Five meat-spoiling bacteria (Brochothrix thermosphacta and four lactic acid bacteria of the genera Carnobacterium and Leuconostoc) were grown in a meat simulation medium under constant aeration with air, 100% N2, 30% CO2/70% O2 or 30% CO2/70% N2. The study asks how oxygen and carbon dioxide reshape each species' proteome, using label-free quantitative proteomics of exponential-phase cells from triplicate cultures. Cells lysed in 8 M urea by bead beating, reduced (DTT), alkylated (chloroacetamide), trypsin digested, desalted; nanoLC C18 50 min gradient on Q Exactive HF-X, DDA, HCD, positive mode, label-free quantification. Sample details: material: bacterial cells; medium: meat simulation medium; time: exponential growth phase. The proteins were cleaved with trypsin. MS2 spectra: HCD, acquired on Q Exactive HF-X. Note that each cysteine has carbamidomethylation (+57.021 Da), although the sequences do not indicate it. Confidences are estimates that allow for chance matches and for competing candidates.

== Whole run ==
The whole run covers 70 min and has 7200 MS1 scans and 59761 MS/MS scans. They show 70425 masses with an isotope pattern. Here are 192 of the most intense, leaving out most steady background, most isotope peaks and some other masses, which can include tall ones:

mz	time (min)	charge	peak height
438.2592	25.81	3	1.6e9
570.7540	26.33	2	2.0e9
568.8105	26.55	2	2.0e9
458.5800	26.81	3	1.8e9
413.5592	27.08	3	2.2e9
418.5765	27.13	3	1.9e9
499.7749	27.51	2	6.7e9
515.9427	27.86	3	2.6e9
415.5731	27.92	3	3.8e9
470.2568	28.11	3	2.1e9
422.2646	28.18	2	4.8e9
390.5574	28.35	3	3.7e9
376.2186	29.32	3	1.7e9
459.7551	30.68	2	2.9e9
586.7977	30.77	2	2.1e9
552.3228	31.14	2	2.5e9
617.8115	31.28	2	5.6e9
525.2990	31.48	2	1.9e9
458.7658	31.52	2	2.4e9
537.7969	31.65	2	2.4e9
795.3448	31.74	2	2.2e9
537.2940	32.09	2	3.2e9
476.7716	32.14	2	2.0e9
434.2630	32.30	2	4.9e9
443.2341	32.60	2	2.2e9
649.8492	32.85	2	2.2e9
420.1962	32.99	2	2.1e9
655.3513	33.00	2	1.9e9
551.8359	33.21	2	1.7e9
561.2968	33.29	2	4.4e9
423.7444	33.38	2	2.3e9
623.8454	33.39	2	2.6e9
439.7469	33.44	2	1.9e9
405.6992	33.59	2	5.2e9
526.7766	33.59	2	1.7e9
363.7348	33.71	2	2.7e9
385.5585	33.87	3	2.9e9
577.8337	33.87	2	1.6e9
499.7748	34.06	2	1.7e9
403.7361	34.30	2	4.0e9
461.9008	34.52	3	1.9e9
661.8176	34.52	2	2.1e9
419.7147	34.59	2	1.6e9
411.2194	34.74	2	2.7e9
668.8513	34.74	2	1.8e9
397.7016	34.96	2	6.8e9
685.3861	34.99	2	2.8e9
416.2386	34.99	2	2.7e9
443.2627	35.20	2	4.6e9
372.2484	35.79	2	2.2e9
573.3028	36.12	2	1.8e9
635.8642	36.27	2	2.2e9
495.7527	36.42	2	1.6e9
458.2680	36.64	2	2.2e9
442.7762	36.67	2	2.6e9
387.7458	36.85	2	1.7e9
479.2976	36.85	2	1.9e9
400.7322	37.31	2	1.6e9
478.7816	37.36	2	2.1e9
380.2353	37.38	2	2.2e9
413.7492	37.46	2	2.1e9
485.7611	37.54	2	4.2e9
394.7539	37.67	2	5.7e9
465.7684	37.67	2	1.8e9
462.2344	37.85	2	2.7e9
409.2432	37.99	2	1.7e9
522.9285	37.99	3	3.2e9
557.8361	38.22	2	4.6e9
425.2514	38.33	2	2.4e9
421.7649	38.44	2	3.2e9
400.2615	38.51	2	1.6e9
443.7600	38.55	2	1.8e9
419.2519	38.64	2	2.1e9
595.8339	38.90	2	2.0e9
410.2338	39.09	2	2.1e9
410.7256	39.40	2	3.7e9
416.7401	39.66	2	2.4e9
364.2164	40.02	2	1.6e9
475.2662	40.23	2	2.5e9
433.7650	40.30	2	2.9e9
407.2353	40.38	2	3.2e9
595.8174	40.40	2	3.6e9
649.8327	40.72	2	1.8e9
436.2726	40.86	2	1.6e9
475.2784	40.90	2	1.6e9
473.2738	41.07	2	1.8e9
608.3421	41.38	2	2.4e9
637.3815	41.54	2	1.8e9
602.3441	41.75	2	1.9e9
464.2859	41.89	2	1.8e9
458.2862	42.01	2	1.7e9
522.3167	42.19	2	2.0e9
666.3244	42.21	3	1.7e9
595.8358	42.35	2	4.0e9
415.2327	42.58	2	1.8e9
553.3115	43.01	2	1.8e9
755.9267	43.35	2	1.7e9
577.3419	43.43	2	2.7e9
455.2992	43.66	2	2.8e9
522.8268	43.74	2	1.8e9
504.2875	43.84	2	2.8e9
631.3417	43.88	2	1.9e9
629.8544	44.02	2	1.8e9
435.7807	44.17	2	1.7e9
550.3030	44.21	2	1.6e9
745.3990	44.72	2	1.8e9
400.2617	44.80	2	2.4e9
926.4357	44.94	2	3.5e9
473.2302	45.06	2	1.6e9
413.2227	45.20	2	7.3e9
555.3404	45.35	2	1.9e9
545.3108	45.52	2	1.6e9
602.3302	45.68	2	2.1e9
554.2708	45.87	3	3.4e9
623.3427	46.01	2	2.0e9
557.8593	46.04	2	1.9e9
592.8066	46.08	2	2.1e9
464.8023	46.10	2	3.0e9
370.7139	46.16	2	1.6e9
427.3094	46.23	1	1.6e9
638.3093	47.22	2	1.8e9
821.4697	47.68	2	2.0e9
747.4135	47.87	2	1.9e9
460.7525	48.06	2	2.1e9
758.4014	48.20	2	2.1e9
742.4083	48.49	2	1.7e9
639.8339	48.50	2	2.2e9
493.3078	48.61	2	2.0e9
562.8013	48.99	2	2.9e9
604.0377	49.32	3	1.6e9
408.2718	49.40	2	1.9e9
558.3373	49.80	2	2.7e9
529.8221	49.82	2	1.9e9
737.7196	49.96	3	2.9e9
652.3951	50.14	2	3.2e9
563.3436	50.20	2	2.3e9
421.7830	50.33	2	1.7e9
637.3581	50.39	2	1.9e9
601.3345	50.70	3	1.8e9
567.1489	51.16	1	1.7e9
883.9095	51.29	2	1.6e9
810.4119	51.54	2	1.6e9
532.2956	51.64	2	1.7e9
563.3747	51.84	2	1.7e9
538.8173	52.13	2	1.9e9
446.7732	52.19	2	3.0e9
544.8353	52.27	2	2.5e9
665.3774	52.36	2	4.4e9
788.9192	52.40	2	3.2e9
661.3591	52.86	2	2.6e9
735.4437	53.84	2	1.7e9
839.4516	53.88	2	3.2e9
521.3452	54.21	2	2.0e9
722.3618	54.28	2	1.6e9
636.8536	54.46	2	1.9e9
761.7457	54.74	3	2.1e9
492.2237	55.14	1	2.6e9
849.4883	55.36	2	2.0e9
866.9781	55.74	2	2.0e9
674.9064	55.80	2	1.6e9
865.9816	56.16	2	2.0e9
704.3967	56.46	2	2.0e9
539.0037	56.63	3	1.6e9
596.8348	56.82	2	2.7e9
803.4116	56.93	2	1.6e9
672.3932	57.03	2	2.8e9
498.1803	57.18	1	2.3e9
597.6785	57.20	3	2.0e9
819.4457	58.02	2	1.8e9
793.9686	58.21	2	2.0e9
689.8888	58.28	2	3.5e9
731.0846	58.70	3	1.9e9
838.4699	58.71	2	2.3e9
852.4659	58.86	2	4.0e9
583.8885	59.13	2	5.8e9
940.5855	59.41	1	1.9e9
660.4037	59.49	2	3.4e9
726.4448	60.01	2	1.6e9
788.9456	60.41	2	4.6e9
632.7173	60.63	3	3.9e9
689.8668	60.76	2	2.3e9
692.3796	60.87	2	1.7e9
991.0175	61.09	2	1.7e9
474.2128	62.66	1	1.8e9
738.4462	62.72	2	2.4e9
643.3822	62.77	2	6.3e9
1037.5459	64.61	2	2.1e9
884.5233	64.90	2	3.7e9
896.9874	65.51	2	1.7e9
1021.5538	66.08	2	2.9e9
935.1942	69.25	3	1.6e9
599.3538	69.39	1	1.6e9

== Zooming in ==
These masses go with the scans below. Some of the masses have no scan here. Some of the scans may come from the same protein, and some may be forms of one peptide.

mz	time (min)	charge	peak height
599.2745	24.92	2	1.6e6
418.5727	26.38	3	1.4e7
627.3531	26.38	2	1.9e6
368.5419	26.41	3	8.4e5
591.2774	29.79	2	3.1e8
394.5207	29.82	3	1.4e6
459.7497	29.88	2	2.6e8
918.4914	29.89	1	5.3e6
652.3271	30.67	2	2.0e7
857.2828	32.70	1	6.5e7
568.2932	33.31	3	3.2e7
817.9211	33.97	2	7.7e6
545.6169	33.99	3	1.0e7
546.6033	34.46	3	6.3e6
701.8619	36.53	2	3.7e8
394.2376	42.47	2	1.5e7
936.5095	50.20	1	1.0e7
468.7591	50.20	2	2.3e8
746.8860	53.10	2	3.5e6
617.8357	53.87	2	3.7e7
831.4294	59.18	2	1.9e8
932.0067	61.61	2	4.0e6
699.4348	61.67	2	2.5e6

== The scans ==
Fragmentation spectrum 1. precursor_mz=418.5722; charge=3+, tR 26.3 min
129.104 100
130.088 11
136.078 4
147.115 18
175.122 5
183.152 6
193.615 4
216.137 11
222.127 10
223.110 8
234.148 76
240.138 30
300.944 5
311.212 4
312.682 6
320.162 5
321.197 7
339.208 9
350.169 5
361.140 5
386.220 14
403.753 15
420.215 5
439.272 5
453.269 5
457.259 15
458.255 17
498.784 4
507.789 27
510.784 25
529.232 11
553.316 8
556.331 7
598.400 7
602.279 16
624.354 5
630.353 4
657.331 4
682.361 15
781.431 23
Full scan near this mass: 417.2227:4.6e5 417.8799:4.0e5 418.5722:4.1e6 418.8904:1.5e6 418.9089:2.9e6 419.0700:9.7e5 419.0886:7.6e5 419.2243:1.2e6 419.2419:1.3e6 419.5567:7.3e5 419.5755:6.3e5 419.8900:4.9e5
Shortlist:
1) [-17.0265]-QKVERPIADSK - secure
From: Uncharacterized protein (CNY62_10190, A0A1D2LFL9)
Assigned peaks:
mz,ion
129.104,y1-H2O
130.088,y1-NH3
147.115,y1
216.137,y2-H2O
222.127,b2-H2O
223.110,b2-NH3
234.148,y2
240.138,b2
311.212,a3
312.682,b5++
321.197,b3-H2O
339.208,b3
420.215,y4
453.269,b8++
458.255,y8++
498.784,y9-H2O++
507.789,y9++
510.784,b9++
624.354,b5
630.353,y6
Apparently also in the isolation window: RPGSM[+15.9949]GPVAPNR/3 at m/z 418.89, with y1 175.122, y3 386.220, y4 457.259, y5 556.331, b6 602.279

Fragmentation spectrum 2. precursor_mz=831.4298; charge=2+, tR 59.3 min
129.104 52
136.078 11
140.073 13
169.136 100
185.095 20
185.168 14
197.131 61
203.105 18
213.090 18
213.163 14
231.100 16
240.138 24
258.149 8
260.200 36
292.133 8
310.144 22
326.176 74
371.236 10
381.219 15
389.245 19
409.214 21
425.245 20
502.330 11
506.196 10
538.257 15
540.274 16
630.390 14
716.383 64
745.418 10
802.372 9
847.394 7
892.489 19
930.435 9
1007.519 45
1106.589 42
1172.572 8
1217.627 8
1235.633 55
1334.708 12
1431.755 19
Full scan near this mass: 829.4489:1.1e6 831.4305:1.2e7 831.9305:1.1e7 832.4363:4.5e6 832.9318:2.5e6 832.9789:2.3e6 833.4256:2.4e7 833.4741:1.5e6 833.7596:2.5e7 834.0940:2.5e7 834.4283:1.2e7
Shortlist:
1) ETPVEVDFDQIEKL - secure
From: Transcription termination/antitermination protein NusG (nusG, A0A1D2L4X2)
Assigned peaks:
mz,ion
169.136,PV-CO internal
197.131,PV internal
203.105,a2
213.090,b2-H2O
231.100,b2
240.138,EK-H2O internal
258.149,EK internal
260.200,y2
310.144,b3-H2O
326.176,PVE internal
371.236,y3-H2O
389.245,y3
409.214,b4-H2O
425.245,PVEV internal
502.330,y4
506.196,DFDQ internal
538.257,b5-H2O
540.274,PVEVD internal
630.390,y5
716.383,y12++
745.418,y6
892.489,y7
1007.519,y8
1106.589,y9
1217.627,y10-H2O
1235.633,y10
1334.708,y11
1431.755,y12

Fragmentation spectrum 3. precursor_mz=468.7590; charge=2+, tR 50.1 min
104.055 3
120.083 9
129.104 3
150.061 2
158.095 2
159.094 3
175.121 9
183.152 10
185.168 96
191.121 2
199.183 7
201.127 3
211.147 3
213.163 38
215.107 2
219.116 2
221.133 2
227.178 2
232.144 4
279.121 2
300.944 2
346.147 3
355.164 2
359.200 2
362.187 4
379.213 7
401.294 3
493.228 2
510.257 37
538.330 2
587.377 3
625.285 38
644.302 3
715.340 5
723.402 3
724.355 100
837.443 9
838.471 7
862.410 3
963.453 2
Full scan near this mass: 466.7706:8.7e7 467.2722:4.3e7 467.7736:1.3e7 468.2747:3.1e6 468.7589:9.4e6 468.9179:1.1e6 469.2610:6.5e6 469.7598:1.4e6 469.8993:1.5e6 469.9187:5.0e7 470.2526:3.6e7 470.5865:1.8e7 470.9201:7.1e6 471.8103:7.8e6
Shortlist:
1) VIVDMFGR - secure
From: Transcription termination/antitermination protein NusG (nusG, A0A1D2L4X2)
Assigned peaks:
mz,ion
104.055,immonium M
120.083,immonium F
158.095,y1-NH3
175.121,y1
185.168,a2
213.163,b2
215.107,VD internal
232.144,y2
279.121,MF internal
346.147,VDM internal
362.187,y3-NH3
379.213,y3
493.228,y4-NH3
510.257,y4
625.285,y5
724.355,y6
837.443,y7

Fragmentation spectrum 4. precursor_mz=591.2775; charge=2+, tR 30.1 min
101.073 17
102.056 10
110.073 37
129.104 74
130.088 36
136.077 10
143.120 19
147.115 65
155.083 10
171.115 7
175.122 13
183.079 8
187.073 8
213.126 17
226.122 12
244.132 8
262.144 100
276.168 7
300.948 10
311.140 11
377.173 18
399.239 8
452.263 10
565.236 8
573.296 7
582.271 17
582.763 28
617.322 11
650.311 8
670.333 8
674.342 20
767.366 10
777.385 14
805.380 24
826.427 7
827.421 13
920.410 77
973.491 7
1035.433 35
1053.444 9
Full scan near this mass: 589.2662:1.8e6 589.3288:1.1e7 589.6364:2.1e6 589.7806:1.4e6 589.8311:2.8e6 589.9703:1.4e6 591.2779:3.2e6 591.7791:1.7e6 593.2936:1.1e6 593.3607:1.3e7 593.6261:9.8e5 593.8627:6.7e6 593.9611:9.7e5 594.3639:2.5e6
Shortlist:
1) RIESMGMDDK - secure
From: Transcription termination/antitermination protein NusG (nusG, A0A1D2L4X2)
Assigned peaks:
mz,ion
102.056,immonium E
129.104,y1-H2O
130.088,y1-NH3
147.115,y1
244.132,y2-H2O
262.144,y2
377.173,y3
399.239,b3
565.236,y5
582.271,p-H2O++
582.763,p-NH3++
617.322,b5
674.342,b6
777.385,a7
805.380,b7
920.410,b8
1035.433,b9

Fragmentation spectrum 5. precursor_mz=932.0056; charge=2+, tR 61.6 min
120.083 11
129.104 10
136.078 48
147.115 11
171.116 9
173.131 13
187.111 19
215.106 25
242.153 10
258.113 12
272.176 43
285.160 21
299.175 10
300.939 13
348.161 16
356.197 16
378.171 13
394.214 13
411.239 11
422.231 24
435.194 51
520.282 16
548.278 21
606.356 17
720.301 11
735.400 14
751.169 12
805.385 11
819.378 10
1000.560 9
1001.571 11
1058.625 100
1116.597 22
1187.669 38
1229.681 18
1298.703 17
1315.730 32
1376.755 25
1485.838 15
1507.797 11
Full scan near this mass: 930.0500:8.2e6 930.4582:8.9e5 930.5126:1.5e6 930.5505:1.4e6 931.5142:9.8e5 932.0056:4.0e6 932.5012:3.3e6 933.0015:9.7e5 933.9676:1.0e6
Shortlist:
1) DVYGLQEPLLEAISTSK - secure
From: 5-formyltetrahydrofolate cyclo-ligase (CNY62_01895, A0A1D2LGT9)
Assigned peaks:
mz,ion
129.104,y1-H2O
136.078,immonium Y
147.115,y1
171.116,GL internal
187.111,a2
215.106,b2
242.153,LQ internal
258.113,QE internal
299.175,GLQ internal
378.171,b3
422.231,y4
435.194,b4
520.282,a5
548.278,b5
606.356,y6
735.400,y7
805.385,b7
1058.625,y10
1187.669,y11
1298.703,y12-NH3
1315.730,y12
1485.838,y14

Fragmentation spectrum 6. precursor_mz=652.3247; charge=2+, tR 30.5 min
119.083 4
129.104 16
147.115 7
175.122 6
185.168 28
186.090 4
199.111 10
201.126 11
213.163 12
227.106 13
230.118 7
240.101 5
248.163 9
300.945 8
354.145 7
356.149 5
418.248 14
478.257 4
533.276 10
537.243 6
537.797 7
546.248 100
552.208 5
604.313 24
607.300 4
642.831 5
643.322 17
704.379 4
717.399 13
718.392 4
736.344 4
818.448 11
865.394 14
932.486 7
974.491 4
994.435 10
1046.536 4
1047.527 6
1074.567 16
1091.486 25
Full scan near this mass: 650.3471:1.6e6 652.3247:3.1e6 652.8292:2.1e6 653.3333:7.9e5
Shortlist:
1) LVPEEEETETK - secure
From: Transcription termination/antitermination protein NusG (nusG, A0A1D2L4X2)
Assigned peaks:
mz,ion
129.104,y1-H2O
147.115,y1
185.168,a2
199.111,PE-CO internal
213.163,b2
227.106,PE internal
248.163,y2
356.149,PEE internal
478.257,y4
537.243,y9-H2O++
546.248,y9++
607.300,y5
643.322,p-H2O++
736.344,y6
865.394,y7
994.435,y8
1091.486,y9

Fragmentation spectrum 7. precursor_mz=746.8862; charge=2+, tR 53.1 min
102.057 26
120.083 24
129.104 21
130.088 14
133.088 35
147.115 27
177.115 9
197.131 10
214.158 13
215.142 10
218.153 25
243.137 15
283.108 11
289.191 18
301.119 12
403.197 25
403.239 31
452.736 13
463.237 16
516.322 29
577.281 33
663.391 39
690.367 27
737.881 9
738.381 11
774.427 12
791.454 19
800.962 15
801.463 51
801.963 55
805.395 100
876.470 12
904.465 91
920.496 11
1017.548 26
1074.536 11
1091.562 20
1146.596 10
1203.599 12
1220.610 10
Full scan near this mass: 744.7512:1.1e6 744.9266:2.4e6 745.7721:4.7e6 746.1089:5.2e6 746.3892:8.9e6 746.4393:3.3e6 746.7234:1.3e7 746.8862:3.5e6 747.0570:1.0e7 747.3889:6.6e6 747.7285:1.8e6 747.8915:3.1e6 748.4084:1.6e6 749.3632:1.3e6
Shortlist:
1) QLFDSLEWQQAK - uncertain
From: 5-formyltetrahydrofolate cyclo-ligase (CNY62_01895, A0A1D2LGT9), if the peptide is right
Assigned peaks:
mz,ion
120.083,immonium F
130.088,y1-NH3
147.115,y1
214.158,a2
218.153,y2
737.881,p-H2O++
738.381,p-H2O++ M+1

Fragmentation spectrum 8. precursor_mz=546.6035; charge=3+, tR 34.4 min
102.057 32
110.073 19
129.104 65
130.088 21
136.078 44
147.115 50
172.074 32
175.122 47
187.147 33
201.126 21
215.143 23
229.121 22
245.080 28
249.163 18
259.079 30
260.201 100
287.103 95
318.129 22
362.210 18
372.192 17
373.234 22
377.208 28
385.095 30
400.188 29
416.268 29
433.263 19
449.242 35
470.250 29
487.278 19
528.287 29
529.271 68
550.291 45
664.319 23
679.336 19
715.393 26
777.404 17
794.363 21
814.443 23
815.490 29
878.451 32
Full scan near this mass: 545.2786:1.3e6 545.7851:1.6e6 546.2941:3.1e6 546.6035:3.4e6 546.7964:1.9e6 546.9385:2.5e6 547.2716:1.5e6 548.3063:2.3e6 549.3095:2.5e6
Shortlist:
1) KMLNLDEDETSSQK - secure
From: Uncharacterized protein (CNY62_10190, A0A1D2LFL9)
Assigned peaks:
mz,ion
102.057,immonium E
129.104,y1-H2O
130.088,y1-NH3
147.115,y1
362.210,y3
373.234,b3
449.242,y4
470.250,b4-NH3
487.278,b4
550.291,y5
679.336,y6
715.393,b6
794.363,y7

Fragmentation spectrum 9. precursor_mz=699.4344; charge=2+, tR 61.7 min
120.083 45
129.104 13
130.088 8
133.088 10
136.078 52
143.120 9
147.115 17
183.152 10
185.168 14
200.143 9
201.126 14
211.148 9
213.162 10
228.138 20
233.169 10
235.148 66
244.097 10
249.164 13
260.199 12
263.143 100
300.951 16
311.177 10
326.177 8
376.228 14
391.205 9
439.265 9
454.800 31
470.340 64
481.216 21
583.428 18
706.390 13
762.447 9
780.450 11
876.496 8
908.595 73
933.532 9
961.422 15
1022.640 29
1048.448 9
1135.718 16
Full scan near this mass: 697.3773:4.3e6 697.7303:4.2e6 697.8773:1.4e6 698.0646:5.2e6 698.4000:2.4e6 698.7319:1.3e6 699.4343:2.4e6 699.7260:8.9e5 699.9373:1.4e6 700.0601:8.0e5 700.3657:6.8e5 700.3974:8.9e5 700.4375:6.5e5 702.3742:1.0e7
Shortlist:
1) VYINPIDIPILK - secure
From: MepB protein (BTBSAS_60089, A0A1D2LGJ7)
Assigned peaks:
mz,ion
129.104,y1-H2O
130.088,y1-NH3
136.078,immonium Y
147.115,y1
183.152,PI-CO internal
200.143,IN-CO internal
211.148,PI internal
228.138,IN internal
235.148,a2
260.199,y2
263.143,b2
326.177,PID internal
376.228,b3
391.205,YIN internal
439.265,PIDI internal
454.800,y8++
470.340,y4
583.428,y5
908.595,y8
1022.640,y9
1135.718,y10

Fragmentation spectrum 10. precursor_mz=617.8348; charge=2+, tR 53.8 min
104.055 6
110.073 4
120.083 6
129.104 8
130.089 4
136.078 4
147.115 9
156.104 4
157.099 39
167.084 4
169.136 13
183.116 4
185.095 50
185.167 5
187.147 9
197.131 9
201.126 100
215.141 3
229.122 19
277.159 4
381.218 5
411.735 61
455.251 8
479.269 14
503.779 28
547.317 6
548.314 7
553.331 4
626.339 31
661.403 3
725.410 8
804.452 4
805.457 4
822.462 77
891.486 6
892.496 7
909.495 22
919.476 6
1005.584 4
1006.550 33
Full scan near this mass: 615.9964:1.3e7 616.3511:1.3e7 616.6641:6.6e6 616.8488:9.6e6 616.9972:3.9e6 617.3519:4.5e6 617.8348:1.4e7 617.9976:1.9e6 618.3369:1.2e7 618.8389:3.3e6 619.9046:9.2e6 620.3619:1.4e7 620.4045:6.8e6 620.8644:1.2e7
Shortlist:
1) DIPSPVFGFQK - secure
From: Uncharacterized protein (CNY62_10190, A0A1D2LFL9)
Assigned peaks:
mz,ion
120.083,immonium F
129.104,y1-H2O
130.089,y1-NH3
147.115,y1
157.099,PS-CO internal
167.084,PS-H2O internal
169.136,PV-CO internal
185.095,PS internal
197.131,PV internal
201.126,a2
229.122,b2
381.218,PSPV internal
411.735,y7++
455.251,y8++
479.269,y4
503.779,y9++
626.339,y5
725.410,y6
822.462,y7
891.486,y8-H2O
892.496,y8-H2O M+1
909.495,y8
1006.550,y9

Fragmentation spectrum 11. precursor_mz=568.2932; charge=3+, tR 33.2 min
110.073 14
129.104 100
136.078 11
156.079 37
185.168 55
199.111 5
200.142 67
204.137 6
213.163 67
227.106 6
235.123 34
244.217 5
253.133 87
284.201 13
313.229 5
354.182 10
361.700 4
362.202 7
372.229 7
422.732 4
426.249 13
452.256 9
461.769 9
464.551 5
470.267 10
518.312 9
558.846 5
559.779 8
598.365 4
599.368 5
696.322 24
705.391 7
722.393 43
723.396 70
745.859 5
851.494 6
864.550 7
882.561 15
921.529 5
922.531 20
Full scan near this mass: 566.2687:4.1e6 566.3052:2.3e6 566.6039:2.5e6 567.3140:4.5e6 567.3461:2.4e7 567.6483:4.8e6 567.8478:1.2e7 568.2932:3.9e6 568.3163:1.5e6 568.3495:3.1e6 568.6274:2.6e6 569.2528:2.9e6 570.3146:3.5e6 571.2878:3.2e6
Shortlist: no peptide assigned

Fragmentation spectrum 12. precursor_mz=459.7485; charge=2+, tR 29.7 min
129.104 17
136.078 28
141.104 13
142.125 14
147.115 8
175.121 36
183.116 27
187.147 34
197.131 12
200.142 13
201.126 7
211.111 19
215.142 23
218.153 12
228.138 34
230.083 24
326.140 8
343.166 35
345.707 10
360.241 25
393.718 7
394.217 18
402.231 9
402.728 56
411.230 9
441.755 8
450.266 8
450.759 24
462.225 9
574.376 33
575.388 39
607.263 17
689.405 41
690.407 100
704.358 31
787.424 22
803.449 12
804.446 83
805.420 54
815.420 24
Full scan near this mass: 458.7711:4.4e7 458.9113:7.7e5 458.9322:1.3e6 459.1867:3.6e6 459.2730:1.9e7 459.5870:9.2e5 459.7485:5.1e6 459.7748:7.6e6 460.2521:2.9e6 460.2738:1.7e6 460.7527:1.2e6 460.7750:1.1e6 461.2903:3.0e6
Shortlist:
1) ITEIDEAK - probable
From: Transcription termination/antitermination protein NusG (nusG, A0A1D2L4X2)
Assigned peaks:
mz,ion
129.104,y1-H2O
147.115,y1
187.147,a2
197.131,b2-H2O
200.142,y2-H2O
201.126,y2-NH3
215.142,b2
218.153,y2
462.225,y4
704.358,y6

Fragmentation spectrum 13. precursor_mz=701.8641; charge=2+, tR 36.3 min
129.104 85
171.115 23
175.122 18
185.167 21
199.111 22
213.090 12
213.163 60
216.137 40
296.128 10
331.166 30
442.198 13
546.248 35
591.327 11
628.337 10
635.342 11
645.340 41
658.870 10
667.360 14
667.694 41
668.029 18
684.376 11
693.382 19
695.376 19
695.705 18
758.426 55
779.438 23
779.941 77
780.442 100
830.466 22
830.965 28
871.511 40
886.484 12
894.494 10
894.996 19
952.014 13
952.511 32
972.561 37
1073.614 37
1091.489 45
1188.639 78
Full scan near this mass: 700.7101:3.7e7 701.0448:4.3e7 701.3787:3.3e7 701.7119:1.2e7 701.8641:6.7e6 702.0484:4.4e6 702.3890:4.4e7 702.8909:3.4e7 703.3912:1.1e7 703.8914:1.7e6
Shortlist:
1) VLVPEEEETETK - probable
From: Transcription termination/antitermination protein NusG (nusG, A0A1D2L4X2)
Assigned peaks:
mz,ion
185.167,a2
213.163,b2
546.248,y9++
667.360,b6
1091.489,y9

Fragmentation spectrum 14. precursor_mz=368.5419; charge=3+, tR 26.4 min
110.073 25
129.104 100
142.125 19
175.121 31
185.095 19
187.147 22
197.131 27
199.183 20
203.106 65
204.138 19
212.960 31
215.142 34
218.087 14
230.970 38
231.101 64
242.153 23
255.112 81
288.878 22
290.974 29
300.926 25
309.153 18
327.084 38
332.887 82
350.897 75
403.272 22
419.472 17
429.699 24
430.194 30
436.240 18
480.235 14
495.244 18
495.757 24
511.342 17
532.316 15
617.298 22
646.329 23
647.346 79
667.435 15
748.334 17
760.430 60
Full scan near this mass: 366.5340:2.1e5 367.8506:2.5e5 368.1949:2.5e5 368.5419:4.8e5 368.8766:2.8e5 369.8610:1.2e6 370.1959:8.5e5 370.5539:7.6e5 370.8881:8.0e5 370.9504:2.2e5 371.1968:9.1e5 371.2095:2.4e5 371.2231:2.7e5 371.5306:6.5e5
Compared with scan 12, the neutral mass is about 185.12 Da heavier. Recurring here: that scan's b2. Shifted by that mass: that scan's y2 to 403.272 (y4 here), y4 to 647.346 (y6 here).
Shortlist:
1) ITEIDEAKGK - secure
From: Transcription termination/antitermination protein NusG (nusG, A0A1D2L4X2)
Assigned peaks:
mz,ion
129.104,y1-H2O
187.147,a2
197.131,b2-H2O
204.138,y2
215.142,b2
403.272,y4
436.240,y8-H2O++
532.316,y5
647.346,y6
760.430,y7

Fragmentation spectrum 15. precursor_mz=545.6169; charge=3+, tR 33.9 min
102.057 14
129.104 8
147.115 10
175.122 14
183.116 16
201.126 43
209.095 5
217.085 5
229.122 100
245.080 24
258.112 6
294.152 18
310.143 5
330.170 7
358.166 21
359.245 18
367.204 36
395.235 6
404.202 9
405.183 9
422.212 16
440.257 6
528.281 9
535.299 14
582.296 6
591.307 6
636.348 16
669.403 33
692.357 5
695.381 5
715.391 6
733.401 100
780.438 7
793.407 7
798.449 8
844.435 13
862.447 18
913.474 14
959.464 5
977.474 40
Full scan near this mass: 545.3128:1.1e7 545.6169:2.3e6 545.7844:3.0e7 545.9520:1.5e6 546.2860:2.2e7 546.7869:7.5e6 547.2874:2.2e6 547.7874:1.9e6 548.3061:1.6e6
Shortlist:
1) EVNKEIETTSDEIK - probable
From: Uncharacterized protein (CNY62_10190, A0A1D2LFL9)
Assigned peaks:
mz,ion
102.057,a1
129.104,y1-H2O
147.115,y1
201.126,a2
229.122,b2
582.296,b5-H2O
591.307,y5
692.357,y6
695.381,b6-H2O
793.407,y7
Apparently also in the isolation window: IDEPTLQM[+15.9949]K/2 at m/z 545.78, with y2 294.152, b3 358.166, y3 422.212, y4 535.299, y5 636.348, y6 733.401, y7 862.447, y8 977.474

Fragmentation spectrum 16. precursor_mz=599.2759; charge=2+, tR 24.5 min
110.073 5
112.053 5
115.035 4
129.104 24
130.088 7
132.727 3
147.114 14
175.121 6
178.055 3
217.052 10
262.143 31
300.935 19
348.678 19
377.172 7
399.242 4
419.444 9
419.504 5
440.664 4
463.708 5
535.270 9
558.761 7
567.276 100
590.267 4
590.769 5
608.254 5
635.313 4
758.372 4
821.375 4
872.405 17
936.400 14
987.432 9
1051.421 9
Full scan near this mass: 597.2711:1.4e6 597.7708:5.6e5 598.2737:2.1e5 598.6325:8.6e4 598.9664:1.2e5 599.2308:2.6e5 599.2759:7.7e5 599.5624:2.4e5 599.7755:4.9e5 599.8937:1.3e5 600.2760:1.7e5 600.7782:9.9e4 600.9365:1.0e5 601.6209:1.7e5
Against scan 4, this peptide measures about 16.00 Da heavier. Recurring here: scan 4's b3, y1, y2 and y3. Shifted by that mass: that scan's b7 to 821.375, b8 to 936.400, b9 to 1051.421.
Shortlist:
1) RIESM[+15.9949]GMDDK - favoured
2) RIESMGM[+15.9949]DDK - outside chance
Same sequence; the site is what is uncertain.
From: Transcription termination/antitermination protein NusG (nusG, A0A1D2L4X2)
Assigned peaks under the best match:
mz,ion
129.104,y1-H2O
130.088,y1-NH3
147.114,y1
262.143,y2
377.172,y3
399.242,b3
567.276,p-CH4SO++
590.267,p-H2O++
821.375,b7
872.405,b8-CH4SO
936.400,b8
987.432,b9-CH4SO
1051.421,b9

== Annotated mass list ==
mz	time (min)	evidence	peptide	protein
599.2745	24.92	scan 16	RIESM[+15.9949]GMDDK (site uncertain)	nusG
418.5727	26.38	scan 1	[-17.0265]-QKVERPIADSK	Uncharacterized protein (A0A1D2LFL9)
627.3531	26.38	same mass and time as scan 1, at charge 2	[-17.0265]-QKVERPIADSK	Uncharacterized protein (A0A1D2LFL9)
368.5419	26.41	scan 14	ITEIDEAKGK	nusG
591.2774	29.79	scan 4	RIESMGMDDK	nusG
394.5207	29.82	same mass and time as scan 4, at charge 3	RIESMGMDDK	nusG
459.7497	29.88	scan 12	ITEIDEAK	nusG
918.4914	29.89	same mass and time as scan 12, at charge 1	ITEIDEAK	nusG
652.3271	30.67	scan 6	LVPEEEETETK	nusG
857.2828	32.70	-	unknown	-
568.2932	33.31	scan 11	unknown	-
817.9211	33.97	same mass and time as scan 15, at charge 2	EVNKEIETTSDEIK	Uncharacterized protein (A0A1D2LFL9)
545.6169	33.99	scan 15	EVNKEIETTSDEIK	Uncharacterized protein (A0A1D2LFL9)
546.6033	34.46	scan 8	KMLNLDEDETSSQK	Uncharacterized protein (A0A1D2LFL9)
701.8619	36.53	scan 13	VLVPEEEETETK	nusG
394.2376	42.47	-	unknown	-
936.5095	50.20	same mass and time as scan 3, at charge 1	VIVDMFGR	nusG
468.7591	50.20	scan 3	VIVDMFGR	nusG
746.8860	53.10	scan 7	QLFDSLEWQQAK (uncertain)	5-formyltetrahydrofolate cyclo-ligase (A0A1D2LGT9), if the peptide is right
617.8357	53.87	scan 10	DIPSPVFGFQK	Uncharacterized protein (A0A1D2LFL9)
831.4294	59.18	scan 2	ETPVEVDFDQIEKL	nusG
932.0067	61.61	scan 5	DVYGLQEPLLEAISTSK	5-formyltetrahydrofolate cyclo-ligase (A0A1D2LGT9)
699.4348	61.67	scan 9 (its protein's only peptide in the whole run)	VYINPIDIPILK	MepB protein (A0A1D2LGJ7) (rests on one peptide)

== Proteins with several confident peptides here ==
- Scans 1, 8, 10 and 15: 4 peptides of Uncharacterized protein (CNY62_10190, A0A1D2LFL9). These scans cover residues 7-31, 88-101 and 115-125 of its 356 residues.
- Scans 2, 3, 4, 6, 12, 13, 14 and 16: 7 peptides of Transcription termination/antitermination protein NusG (nusG, A0A1D2L4X2). These scans cover residues 25-34, 38-49, 144-153 and 156-177 of its 177 residues.